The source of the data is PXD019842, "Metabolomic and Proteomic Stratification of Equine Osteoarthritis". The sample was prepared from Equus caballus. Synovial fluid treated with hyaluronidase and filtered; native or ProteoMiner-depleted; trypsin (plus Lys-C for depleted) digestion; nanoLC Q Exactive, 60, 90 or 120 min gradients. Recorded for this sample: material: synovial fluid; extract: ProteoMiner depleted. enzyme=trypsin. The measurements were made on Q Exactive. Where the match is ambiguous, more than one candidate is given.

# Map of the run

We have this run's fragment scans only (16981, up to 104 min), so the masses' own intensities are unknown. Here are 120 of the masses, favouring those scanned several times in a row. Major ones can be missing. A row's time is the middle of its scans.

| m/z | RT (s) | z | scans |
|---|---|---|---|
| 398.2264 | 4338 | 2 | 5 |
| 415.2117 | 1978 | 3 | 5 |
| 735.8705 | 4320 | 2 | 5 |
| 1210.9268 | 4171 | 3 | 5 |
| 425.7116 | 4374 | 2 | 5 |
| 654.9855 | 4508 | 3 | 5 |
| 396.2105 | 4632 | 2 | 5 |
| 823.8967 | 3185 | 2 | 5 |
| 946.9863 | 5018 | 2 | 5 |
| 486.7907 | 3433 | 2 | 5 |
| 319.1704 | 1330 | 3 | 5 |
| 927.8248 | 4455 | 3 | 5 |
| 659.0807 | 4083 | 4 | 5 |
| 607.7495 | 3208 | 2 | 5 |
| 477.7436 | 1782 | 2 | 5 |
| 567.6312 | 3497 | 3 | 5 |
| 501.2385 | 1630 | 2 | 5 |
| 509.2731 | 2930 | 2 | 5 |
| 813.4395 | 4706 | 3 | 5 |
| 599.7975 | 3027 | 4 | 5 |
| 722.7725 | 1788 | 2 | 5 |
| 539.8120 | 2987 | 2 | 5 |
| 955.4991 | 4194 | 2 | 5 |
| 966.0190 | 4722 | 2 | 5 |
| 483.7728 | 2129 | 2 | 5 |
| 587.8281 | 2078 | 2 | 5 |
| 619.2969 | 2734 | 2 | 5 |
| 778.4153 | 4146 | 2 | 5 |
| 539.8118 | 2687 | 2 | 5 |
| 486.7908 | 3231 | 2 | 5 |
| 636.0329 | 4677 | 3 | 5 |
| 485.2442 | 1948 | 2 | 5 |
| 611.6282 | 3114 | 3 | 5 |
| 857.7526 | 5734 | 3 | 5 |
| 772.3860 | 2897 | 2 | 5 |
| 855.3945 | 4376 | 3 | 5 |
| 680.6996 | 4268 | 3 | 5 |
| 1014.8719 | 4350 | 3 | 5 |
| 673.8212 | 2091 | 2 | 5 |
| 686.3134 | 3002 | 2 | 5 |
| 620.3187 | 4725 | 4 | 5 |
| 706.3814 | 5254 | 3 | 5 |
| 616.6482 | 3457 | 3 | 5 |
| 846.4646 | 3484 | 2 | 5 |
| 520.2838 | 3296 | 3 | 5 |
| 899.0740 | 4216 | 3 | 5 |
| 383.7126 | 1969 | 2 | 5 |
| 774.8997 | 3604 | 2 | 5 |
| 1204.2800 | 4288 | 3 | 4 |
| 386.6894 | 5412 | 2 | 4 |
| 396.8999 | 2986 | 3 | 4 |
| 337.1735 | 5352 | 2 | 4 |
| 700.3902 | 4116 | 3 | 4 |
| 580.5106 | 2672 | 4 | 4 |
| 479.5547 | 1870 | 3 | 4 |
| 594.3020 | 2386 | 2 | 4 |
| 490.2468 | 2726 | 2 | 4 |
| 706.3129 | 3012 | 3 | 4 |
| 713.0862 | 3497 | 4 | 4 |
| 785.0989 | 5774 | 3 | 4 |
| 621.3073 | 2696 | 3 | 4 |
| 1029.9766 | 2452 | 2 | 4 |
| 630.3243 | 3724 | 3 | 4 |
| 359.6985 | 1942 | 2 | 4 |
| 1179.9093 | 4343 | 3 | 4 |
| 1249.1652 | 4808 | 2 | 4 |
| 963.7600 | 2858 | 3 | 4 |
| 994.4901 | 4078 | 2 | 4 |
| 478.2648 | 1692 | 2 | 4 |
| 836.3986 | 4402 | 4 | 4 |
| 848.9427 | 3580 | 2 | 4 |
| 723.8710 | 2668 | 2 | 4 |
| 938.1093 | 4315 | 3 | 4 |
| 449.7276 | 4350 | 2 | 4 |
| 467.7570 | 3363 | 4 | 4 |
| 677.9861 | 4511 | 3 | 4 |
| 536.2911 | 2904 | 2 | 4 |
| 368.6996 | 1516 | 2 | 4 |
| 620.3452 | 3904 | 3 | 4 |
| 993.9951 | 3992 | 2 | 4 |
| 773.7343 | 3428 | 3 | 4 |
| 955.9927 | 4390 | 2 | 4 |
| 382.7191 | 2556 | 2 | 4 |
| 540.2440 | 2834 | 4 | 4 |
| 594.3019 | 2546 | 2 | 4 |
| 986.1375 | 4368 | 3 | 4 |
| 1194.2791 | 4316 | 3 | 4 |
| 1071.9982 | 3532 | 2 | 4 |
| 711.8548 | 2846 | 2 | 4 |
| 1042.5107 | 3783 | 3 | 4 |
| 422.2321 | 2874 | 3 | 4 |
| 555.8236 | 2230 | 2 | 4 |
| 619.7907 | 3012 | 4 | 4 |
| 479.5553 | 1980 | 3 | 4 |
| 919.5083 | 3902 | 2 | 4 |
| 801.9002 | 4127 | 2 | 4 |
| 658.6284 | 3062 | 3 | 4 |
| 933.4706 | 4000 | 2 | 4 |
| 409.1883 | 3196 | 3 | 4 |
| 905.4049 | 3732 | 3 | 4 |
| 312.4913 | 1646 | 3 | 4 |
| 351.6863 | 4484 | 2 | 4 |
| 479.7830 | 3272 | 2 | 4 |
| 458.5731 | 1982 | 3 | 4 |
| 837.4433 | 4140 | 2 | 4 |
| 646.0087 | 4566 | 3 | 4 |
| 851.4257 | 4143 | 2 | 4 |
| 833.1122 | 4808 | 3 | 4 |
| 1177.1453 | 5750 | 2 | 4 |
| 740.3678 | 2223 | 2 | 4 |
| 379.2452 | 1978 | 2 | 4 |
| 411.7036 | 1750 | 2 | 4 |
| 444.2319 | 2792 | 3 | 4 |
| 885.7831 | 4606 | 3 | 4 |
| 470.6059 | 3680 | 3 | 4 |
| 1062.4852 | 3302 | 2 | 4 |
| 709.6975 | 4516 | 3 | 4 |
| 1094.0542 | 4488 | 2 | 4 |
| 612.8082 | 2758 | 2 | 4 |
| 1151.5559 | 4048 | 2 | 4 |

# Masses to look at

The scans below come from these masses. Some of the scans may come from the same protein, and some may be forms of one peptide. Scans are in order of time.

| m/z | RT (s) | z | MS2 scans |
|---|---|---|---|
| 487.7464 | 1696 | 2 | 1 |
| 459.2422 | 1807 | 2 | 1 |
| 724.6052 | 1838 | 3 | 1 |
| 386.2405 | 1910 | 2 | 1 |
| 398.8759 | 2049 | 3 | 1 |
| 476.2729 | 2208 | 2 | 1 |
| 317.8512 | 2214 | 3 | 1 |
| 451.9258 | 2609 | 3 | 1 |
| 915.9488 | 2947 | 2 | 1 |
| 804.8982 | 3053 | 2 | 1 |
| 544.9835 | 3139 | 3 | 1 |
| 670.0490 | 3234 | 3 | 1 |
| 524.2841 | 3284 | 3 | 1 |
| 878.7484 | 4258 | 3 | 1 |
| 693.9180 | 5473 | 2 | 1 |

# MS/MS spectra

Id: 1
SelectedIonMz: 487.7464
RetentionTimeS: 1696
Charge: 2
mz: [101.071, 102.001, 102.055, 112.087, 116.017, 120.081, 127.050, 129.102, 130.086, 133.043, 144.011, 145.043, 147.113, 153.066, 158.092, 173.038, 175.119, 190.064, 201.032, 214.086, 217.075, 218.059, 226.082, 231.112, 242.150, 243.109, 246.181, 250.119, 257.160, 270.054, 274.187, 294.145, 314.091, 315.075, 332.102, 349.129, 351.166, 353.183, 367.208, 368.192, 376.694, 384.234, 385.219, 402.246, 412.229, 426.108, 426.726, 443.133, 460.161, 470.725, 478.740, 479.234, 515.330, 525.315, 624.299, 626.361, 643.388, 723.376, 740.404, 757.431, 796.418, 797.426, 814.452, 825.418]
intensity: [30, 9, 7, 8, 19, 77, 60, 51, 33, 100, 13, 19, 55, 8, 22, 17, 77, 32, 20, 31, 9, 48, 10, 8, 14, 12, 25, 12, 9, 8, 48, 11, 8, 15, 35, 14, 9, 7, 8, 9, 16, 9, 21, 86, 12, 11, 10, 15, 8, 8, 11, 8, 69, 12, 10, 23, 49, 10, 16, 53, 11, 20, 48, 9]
Call: C[+57.0215]GNQLQVR
Confidence: confident, 99%
From: Complement C5 (C5, A0A9L0RMF3)
Ions assigned: y1 (175.12), y2 (274.19), y3 (402.25), y4 (515.33), y5 (643.39), y6 (757.43), y7 (814.45), b2 (218.06), b3 (332.10), b4 (460.16), y1-NH3 (158.09), y2-NH3 (257.16), y3-H2O (384.23), y3-NH3 (385.22), y5-NH3 (626.36), y6-NH3 (740.40), y7-NH3 (797.43), b3-H2O (314.09), b3-NH3 (315.08), b4-NH3 (443.13), a1 (133.04), a2 (190.06), precursor-H2O(2+) (478.74), precursor-NH3(2+) (479.23), internal-QL (242.15), internal-NQ (243.11), imm. Q (101.07), imm. R-NH3 (112.09)

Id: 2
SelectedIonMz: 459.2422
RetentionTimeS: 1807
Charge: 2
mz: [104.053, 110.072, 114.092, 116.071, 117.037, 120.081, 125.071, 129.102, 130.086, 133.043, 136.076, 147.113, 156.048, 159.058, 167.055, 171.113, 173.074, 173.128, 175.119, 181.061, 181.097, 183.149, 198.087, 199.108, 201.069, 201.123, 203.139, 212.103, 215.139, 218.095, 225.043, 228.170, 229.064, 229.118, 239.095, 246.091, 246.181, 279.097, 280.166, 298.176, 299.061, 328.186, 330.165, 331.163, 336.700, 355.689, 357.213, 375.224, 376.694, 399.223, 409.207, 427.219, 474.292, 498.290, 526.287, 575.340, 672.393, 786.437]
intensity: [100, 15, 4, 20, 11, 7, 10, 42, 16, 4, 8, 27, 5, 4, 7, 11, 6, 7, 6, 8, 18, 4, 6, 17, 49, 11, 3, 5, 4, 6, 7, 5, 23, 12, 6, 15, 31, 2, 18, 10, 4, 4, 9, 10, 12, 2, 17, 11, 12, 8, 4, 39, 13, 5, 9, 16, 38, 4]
Call: MNPTVEVK
Confidence: confident, 99%
From: Thiol proteinase inhibitor (KNG1, A0A5F5PUE2)
Ions assigned: y1 (147.11), y2 (246.18), y3 (375.22), y4 (474.29), y5 (575.34), y6 (672.39), y6(2+) (336.70), y7 (786.44), b2 (246.09), y1-H2O (129.10), y1-NH3 (130.09), y2-H2O (228.17), y3-H2O (357.21), y6-NH3(2+) (328.19), b2-NH3 (229.06), a2 (218.10), internal-PT-CO (171.11), internal-TV-CO (173.13), internal-PT-H2O (181.10), internal-PT (199.11), internal-TV (201.12), internal-NP (212.10), internal-VE (229.12), internal-PTV-H2O (280.17), internal-PTV (298.18), internal-TVE (330.17), internal-PTVE (427.22), internal-PTVEV (526.29), imm. M (104.05)

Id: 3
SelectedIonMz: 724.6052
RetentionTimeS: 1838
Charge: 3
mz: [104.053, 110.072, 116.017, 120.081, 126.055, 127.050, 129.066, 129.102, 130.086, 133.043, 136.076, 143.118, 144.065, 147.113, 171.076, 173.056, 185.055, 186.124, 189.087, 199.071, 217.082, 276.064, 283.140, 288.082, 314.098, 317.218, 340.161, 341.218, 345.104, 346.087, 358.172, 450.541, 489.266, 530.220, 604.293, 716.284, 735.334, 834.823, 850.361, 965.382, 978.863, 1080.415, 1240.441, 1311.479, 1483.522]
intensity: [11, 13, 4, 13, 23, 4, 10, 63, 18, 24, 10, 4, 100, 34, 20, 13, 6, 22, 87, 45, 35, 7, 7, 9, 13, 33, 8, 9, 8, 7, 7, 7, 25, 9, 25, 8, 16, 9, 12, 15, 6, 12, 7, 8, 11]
Call: DTDGDGKGDAC[+57.0215]DDDMDGDGIK
Confidence: confident, 99%
From: Thrombospondin-4 (THBS4, F7E0P3)
Ions assigned: y1 (147.11), y3 (317.22), y5 (489.27), y6 (604.29), y7 (735.33), y8 (850.36), y9 (965.38), y10 (1080.42), y11 (1240.44), y12 (1311.48), y14 (1483.52), y16(2+) (834.82), b2 (217.08), y1-H2O (129.10), y1-NH3 (130.09), b2-H2O (199.07), b3-H2O (314.10), a2 (189.09), internal-DG (173.06), internal-GK (186.12), internal-C[+57.0215]D (276.06), internal-DGD (288.08), internal-DGDG (345.10), internal-DDD (346.09), internal-GDGK (358.17), imm. M (104.05), imm. C(cam) (133.04)

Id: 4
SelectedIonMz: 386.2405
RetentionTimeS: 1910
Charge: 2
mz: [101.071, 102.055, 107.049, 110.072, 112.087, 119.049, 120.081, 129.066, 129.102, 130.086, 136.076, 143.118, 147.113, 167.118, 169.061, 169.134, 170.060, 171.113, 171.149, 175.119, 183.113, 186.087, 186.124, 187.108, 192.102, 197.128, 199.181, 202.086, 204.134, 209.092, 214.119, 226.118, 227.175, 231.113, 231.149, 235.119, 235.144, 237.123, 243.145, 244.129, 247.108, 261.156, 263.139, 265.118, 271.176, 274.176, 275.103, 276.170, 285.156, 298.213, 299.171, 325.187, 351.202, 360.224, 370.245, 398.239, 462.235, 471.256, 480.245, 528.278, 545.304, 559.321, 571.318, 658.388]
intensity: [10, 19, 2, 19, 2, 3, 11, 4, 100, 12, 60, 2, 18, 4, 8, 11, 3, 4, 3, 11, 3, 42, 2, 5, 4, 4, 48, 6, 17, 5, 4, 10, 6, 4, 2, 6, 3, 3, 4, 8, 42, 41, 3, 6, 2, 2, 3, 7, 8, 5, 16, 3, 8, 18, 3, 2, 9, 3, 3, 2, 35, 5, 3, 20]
Call: ILGQVNK
Confidence: confident, 99%
From: Complement C5 (C5, A0A9L0RMF3)
Ions assigned: y1 (147.11), y2 (261.16), y3 (360.22), y5 (545.30), y6 (658.39), b2 (227.18), y1-H2O (129.10), y1-NH3 (130.09), y2-H2O (243.15), y2-NH3 (244.13), y4-NH3 (471.26), y5-NH3 (528.28), a2 (199.18), internal-GQV (285.16), internal-LGQ (299.17), internal-LGQV (398.24), imm. Q (101.07)

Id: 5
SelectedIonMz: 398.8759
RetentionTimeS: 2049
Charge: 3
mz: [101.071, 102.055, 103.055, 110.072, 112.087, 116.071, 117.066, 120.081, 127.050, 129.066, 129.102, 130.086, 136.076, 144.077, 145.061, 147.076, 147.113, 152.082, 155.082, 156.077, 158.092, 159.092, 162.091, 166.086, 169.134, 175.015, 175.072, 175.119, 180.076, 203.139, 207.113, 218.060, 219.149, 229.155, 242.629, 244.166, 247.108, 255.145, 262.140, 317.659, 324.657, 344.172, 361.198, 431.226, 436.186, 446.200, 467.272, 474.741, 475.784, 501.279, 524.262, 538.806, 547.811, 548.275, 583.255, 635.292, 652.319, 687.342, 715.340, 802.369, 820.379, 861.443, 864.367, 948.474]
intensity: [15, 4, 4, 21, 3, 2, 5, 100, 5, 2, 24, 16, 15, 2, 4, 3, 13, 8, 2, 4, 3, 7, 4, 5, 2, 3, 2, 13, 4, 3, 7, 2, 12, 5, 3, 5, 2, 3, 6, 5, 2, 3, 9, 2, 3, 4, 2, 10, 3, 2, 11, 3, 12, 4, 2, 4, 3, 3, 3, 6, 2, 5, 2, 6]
Call: VFSSDRLQDK
Confidence: confident, 99%
From: C-type mannose receptor 2 (MRC2, F6SEM5)
Ions assigned: y1 (147.11), y2 (262.14), y7 (861.44), y7(2+) (431.23), y8 (948.47), y8(2+) (474.74), y9(2+) (548.28), y1-H2O (129.10), y1-NH3 (130.09), a2 (219.15), internal-SSDR (446.20), imm. Q (101.07), imm. R-NH3 (112.09), imm. F (120.08)

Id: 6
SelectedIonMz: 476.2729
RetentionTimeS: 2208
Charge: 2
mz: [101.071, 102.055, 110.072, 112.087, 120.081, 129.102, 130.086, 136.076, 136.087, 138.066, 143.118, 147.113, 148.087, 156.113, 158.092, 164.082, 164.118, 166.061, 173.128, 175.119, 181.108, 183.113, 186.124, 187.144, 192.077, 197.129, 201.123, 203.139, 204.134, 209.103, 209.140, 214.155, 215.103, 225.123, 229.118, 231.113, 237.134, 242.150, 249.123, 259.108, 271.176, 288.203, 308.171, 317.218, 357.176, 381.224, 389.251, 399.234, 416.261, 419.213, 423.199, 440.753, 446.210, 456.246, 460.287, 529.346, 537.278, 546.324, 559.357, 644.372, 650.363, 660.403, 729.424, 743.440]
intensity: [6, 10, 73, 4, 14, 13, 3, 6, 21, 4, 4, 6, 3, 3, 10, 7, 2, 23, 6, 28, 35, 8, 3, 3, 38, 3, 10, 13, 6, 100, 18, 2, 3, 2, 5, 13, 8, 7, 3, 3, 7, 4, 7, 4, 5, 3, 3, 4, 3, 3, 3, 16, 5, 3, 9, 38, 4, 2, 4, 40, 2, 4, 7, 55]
Call: AHVDIQLR
Confidence: confident, 99%
From: Thiol proteinase inhibitor (KNG1, A0A5F5PUE2)
Ions assigned: y1 (175.12), y2 (288.20), y3 (416.26), y4 (529.35), y5 (644.37), y6 (743.44), y7(2+) (440.75), b2 (209.10), b3 (308.17), b4 (423.20), y1-NH3 (158.09), y2-NH3 (271.18), y3-NH3 (399.23), a2 (181.11), internal-DI-CO (201.12), internal-HV-CO (209.14), internal-IQ-CO (214.16), internal-VD (215.10), internal-DI (229.12), internal-HV (237.13), internal-IQ (242.15), internal-DIQ (357.18), internal-VDIQ (456.25), imm. Q (101.07), imm. H (110.07), imm. R-NH3 (112.09)

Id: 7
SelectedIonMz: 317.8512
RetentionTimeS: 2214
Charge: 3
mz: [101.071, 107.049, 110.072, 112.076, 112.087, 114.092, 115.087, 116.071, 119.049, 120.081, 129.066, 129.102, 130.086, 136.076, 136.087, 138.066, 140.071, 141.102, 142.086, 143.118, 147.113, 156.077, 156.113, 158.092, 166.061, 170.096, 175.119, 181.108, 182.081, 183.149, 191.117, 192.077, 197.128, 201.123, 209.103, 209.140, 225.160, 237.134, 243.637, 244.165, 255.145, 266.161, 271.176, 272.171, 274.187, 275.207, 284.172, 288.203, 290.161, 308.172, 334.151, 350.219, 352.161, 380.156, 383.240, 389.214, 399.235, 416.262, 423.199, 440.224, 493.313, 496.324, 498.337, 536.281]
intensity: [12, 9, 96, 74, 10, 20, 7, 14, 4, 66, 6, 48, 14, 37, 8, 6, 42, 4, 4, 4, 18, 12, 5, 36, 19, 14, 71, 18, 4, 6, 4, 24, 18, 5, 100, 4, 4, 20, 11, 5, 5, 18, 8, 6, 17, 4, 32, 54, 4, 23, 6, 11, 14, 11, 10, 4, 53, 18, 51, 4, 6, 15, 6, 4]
Same neutral mass as scan 6, at another charge and at about the same time. Recurring here: scan 6's b2, b3, b4, y1, y2 and y3.
Call: AHVDIQLR
Confidence: confident, 99%
From: Thiol proteinase inhibitor (KNG1, A0A5F5PUE2)
Ions assigned: y1 (175.12), y2 (288.20), y3 (416.26), b2 (209.10), b3 (308.17), b4 (423.20), b5 (536.28), b7(2+) (389.21), y1-NH3 (158.09), y2-NH3 (271.18), y3-NH3 (399.24), b3-H2O (290.16), a2 (181.11), internal-HV-CO (209.14), internal-HV (237.13), internal-HVD (352.16), imm. Q (101.07), imm. H (110.07), imm. R-NH3 (112.09)

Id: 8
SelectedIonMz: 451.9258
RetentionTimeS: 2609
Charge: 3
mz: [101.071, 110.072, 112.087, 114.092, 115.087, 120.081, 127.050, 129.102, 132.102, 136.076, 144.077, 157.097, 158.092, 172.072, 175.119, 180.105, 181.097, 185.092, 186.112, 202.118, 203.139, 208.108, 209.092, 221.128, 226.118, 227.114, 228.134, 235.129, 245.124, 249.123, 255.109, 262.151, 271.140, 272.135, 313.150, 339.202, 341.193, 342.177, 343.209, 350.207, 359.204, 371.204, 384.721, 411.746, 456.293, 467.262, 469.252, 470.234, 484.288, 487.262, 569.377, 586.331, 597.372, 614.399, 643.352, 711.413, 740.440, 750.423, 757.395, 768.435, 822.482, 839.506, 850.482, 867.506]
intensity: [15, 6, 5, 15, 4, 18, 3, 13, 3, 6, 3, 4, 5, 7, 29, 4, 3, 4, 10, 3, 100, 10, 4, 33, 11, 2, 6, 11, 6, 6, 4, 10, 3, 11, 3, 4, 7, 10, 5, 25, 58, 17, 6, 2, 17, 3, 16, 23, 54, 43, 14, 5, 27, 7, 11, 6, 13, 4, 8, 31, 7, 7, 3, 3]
Call: RDVLLNGVQPSR
Confidence: confident, 99%
From: Complement C3 (C3, A0A9L0RG95)
Ions assigned: y1 (175.12), y2 (262.15), y3 (359.20), y3(2+) (180.11), y4 (487.26), y5 (586.33), y6 (643.35), y7 (757.40), b2 (272.14), b3 (371.20), b4 (484.29), b5 (597.37), b6 (711.41), b7 (768.44), b7(2+) (384.72), b8 (867.51), y1-NH3 (158.09), y2-NH3 (245.12), y3-H2O (341.19), y3-NH3 (342.18), y4-H2O (469.25), y4-NH3 (470.23), y4-H2O(2+) (235.13), b2-NH3 (255.11), b4-NH3 (467.26), b7-H2O (750.42), b8-NH3 (850.48), a3 (343.21), a4 (456.29), a5 (569.38), a7 (740.44), a8 (839.51), internal-GV-CO (129.10), internal-NG-CO (144.08), internal-GV (157.10), internal-NG (172.07), internal-PS (185.09), internal-QP (226.12), internal-LN (228.13), internal-NGV (271.14), internal-QPS (313.15), imm. Q (101.07), imm. R-NH3 (112.09)

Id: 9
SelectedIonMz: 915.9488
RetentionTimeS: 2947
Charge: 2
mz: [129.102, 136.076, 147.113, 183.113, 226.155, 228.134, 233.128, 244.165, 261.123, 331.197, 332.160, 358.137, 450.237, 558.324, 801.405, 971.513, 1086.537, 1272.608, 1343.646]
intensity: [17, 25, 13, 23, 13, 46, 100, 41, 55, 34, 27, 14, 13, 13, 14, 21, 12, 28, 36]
Call: LNPYAGEDGLQDNLSPK
Confidence: confident, 99%
From: Plexin domain containing 1 (PLXDC1, A0A9L0RZB0)
Ions assigned: y1 (147.11), y2 (244.17), y3 (331.20), y5 (558.32), y7 (801.41), y9 (971.51), y10 (1086.54), y12 (1272.61), y13 (1343.65), b2 (228.13), y1-H2O (129.10), y2-H2O (226.16), internal-PY-CO (233.13), internal-PY (261.12), internal-PYA (332.16), internal-QDN (358.14), imm. Y (136.08)

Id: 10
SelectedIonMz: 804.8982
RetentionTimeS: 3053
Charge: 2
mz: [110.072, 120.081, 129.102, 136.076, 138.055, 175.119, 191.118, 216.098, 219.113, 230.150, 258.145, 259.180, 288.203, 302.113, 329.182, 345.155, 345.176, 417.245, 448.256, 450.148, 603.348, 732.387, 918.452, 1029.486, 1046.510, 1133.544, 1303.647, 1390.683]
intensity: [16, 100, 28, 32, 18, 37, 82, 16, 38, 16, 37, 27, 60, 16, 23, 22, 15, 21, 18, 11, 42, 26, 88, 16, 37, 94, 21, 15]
Call: AFSGLSQN[+0.9840]AESVELR
Confidence: fairly confident, 90%
From: Thrombospondin-4 (THBS4, F7E0P3)
Ions assigned: y1 (175.12), y2 (288.20), y3 (417.25), y5 (603.35), y6 (732.39), y8 (918.45), y9 (1046.51), y10 (1133.54), y12 (1303.65), y13 (1390.68), b2 (219.11), y9-NH3 (1029.49), b4-H2O (345.16), a2 (191.12), internal-SQ (216.10), internal-SGL (258.15), internal-LSQ (329.18), internal-SGLS (345.18), imm. F (120.08)

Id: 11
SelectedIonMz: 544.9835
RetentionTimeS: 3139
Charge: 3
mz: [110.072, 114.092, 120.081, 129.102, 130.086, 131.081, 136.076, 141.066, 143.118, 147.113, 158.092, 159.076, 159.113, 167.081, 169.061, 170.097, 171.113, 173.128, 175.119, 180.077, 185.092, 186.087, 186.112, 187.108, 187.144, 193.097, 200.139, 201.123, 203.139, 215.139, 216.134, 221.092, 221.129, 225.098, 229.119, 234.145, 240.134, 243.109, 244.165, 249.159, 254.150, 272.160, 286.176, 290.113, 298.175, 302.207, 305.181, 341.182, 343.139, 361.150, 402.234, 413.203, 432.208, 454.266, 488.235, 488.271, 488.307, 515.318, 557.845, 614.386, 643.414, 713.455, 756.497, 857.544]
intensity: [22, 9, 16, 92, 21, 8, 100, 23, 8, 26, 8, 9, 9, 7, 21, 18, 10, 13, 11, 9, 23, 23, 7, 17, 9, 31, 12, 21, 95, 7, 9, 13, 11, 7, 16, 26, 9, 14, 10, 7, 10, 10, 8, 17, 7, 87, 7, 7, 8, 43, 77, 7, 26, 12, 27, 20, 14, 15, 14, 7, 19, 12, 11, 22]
Call: ANGYLGTVTIKIPASK
Confidence: confident, 99%
From: Complement C3 (C3, A0A9L0RG95)
Ions assigned: y1 (147.11), y2 (234.15), y3 (305.18), y4 (402.23), y5 (515.32), y6 (643.41), y7 (756.50), y8 (857.54), y11(2+) (557.85), y12(2+) (614.39), b2 (186.09), b3 (243.11), y1-H2O (129.10), y1-NH3 (130.09), y2-H2O (216.13), y5-H2O(2+) (249.16), b2-NH3 (169.06), b3-H2O (225.10), a2 (158.09), internal-LGT-H2O (254.15), internal-LGT (272.16), imm. Y (136.08)

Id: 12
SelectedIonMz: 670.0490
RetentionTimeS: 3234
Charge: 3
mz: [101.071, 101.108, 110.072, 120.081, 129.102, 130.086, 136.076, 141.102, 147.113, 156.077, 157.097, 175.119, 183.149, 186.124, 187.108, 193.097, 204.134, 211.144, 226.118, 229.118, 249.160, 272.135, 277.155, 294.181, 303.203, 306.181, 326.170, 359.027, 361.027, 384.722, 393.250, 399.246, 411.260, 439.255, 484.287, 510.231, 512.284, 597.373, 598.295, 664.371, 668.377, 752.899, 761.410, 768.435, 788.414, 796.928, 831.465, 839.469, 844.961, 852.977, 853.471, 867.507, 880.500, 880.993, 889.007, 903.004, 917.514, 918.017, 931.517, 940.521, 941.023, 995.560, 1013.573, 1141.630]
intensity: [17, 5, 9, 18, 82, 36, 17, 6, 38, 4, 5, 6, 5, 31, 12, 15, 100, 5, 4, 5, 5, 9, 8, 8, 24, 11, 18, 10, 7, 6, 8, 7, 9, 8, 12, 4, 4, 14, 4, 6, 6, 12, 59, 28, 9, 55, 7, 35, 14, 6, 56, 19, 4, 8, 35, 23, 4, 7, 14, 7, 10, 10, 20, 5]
Against scan 8, this peptide measures about 654.37 Da heavier. Recurring here: that scan's b2, b4, b5, b7, b7(2+) and b8. Shifted by that mass: that scan's y3 to 1013.57 (y10 here), y4 to 1141.63 (y11 here).
Call: RDVLLNGVQPSRADALVGK
Confidence: confident, 99%
From: Complement C3 (C3, A0A9L0RG95)
Ions assigned: y1 (147.11), y2 (204.13), y3 (303.20), y10 (1013.57), y11 (1141.63), b2 (272.14), b4 (484.29), b5 (597.37), b7 (768.44), b7(2+) (384.72), b8 (867.51), b9 (995.56), b12(2+) (668.38), b14(2+) (761.41), b15(2+) (796.93), b16(2+) (853.47), b17(2+) (903.00), b18(2+) (931.52), y1-H2O (129.10), y1-NH3 (130.09), y2-H2O (186.12), y2-NH3 (187.11), y18-H2O(2+) (917.51), b14-NH3(2+) (752.90), b15-NH3(2+) (788.41), b16-NH3(2+) (844.96), precursor-NH3(3+) (664.37), internal-GV (157.10), internal-QP (226.12), internal-PSRADA (598.30), imm. Q (101.07), imm. K (101.11), y18-H2O(2+) 13C (918.02)

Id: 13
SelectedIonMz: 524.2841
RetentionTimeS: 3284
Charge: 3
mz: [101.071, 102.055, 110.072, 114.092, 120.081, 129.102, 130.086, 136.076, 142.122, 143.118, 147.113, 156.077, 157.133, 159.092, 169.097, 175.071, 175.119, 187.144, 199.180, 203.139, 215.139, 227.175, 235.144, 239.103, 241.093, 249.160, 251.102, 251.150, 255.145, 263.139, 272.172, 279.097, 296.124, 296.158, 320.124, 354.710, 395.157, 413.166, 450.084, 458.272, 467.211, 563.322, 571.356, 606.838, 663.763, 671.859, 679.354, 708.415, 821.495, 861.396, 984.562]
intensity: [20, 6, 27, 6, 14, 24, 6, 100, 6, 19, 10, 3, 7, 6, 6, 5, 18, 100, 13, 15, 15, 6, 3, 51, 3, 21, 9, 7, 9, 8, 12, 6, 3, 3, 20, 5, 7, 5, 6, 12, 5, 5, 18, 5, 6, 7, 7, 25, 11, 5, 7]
Call: TLGGSGNYLHLSVPR
Confidence: confident, 99%
From: Complement C3 (C3, A0A9L0RG95)
Ions assigned: y1 (175.12), y2 (272.17), y4 (458.27), y5 (571.36), y6 (708.42), y6(2+) (354.71), y7 (821.50), y8 (984.56), b2 (215.14), y2-NH3 (255.15), a2 (187.14), internal-LH (251.15), imm. H (110.07), imm. Y (136.08)

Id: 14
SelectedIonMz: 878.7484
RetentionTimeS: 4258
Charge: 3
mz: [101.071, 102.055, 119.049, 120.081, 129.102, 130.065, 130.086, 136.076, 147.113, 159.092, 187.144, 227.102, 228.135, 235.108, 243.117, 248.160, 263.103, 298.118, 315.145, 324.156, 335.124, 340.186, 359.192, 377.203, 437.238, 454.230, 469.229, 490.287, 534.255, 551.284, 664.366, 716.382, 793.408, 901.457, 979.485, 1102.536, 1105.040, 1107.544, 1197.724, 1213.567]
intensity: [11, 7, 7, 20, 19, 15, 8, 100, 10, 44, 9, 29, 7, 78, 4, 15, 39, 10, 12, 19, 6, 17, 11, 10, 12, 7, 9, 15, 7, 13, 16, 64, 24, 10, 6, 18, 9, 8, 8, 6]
Call: DFYPPEINIEWQSNGQPELETK
Confidence: fairly confident, 90%
From: Immunoglobulin heavy constant mu (IGHM, A0A3Q2I9S7)
Ions assigned: y1 (147.11), y2 (248.16), y3 (377.20), y4 (490.29), y6 (716.38), y8 (901.46), y10 (1102.54), y19(2+) (1105.04), b2 (263.10), y1-H2O (129.10), y1-NH3 (130.09), y3-H2O (359.19), y11-NH3 (1213.57), a2 (235.11), internal-PE (227.10), internal-IN (228.14), internal-WQ (315.15), internal-PPE (324.16), internal-PEI (340.19), internal-PPEI (437.24), internal-PEIN (454.23), internal-PELE (469.23), internal-PPEIN (551.28), internal-PPEINI (664.37), imm. Q (101.07), imm. E (102.06), imm. F (120.08), imm. Y (136.08), imm. W (159.09)

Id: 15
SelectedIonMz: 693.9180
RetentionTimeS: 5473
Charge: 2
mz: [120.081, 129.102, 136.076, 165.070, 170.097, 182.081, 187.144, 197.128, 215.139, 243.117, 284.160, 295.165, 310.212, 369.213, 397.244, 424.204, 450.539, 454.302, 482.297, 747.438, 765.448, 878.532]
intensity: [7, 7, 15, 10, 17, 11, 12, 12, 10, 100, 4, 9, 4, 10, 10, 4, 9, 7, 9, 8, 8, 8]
Call: LPTGLPVSLLTLY
Confidence: confident, 98%
From: Lumican (LUM, A0A9L0T021)
Ions assigned: y1 (182.08), y2 (295.17), b4 (369.21), b5 (482.30), b8 (765.45), b9 (878.53), b8-H2O (747.44), a5 (454.30), internal-PVS (284.16), internal-LPV (310.21), internal-LPVS (397.24), imm. Y (136.08)

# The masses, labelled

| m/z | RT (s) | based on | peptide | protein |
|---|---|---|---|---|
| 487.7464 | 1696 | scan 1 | C[+57.0215]GNQLQVR | Complement C5 (A0A9L0RMF3) |
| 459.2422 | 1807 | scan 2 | MNPTVEVK | KNG1 |
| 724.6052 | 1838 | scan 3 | DTDGDGKGDAC[+57.0215]DDDMDGDGIK | THBS4 |
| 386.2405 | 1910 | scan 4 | ILGQVNK | Complement C5 (A0A9L0RMF3) |
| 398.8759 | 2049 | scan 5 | VFSSDRLQDK | MRC2 |
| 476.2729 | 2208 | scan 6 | AHVDIQLR | KNG1 |
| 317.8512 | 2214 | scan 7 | AHVDIQLR | KNG1 |
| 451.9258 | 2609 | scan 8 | RDVLLNGVQPSR | Complement C3 (A0A9L0RG95) |
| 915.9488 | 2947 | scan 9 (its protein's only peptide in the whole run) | LNPYAGEDGLQDNLSPK | PLXDC1 (rests on one peptide) |
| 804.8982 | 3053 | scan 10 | AFSGLSQN[+0.9840]AESVELR | THBS4 |
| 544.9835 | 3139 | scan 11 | ANGYLGTVTIKIPASK | Complement C3 (A0A9L0RG95) |
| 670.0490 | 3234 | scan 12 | RDVLLNGVQPSRADALVGK | Complement C3 (A0A9L0RG95) |
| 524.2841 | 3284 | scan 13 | TLGGSGNYLHLSVPR | Complement C3 (A0A9L0RG95) |
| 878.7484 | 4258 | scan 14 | DFYPPEINIEWQSNGQPELETK | IGHM |
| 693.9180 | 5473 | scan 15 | LPTGLPVSLLTLY | LUM |

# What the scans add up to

- Scans 1 and 4: 2 peptides of Complement C5 (C5, A0A9L0RMF3). These scans cover residues 567-574 and 1085-1091 of its 1679 residues.
- Scans 2, 6 and 7: 2 peptides of Thiol proteinase inhibitor (KNG1, A0A5F5PUE2). These scans cover residues 235-242 and 634-641 of its 653 residues.
- Scans 3 and 10: 2 peptides of Thrombospondin-4 (THBS4, F7E0P3). These scans cover residues 159-173 and 556-576 of its 961 residues.
- Scans 8, 11, 12 and 13: 4 peptides of Complement C3 (C3, A0A9L0RG95). These scans cover residues 153-168, 377-395 and 520-534 of its 1736 residues.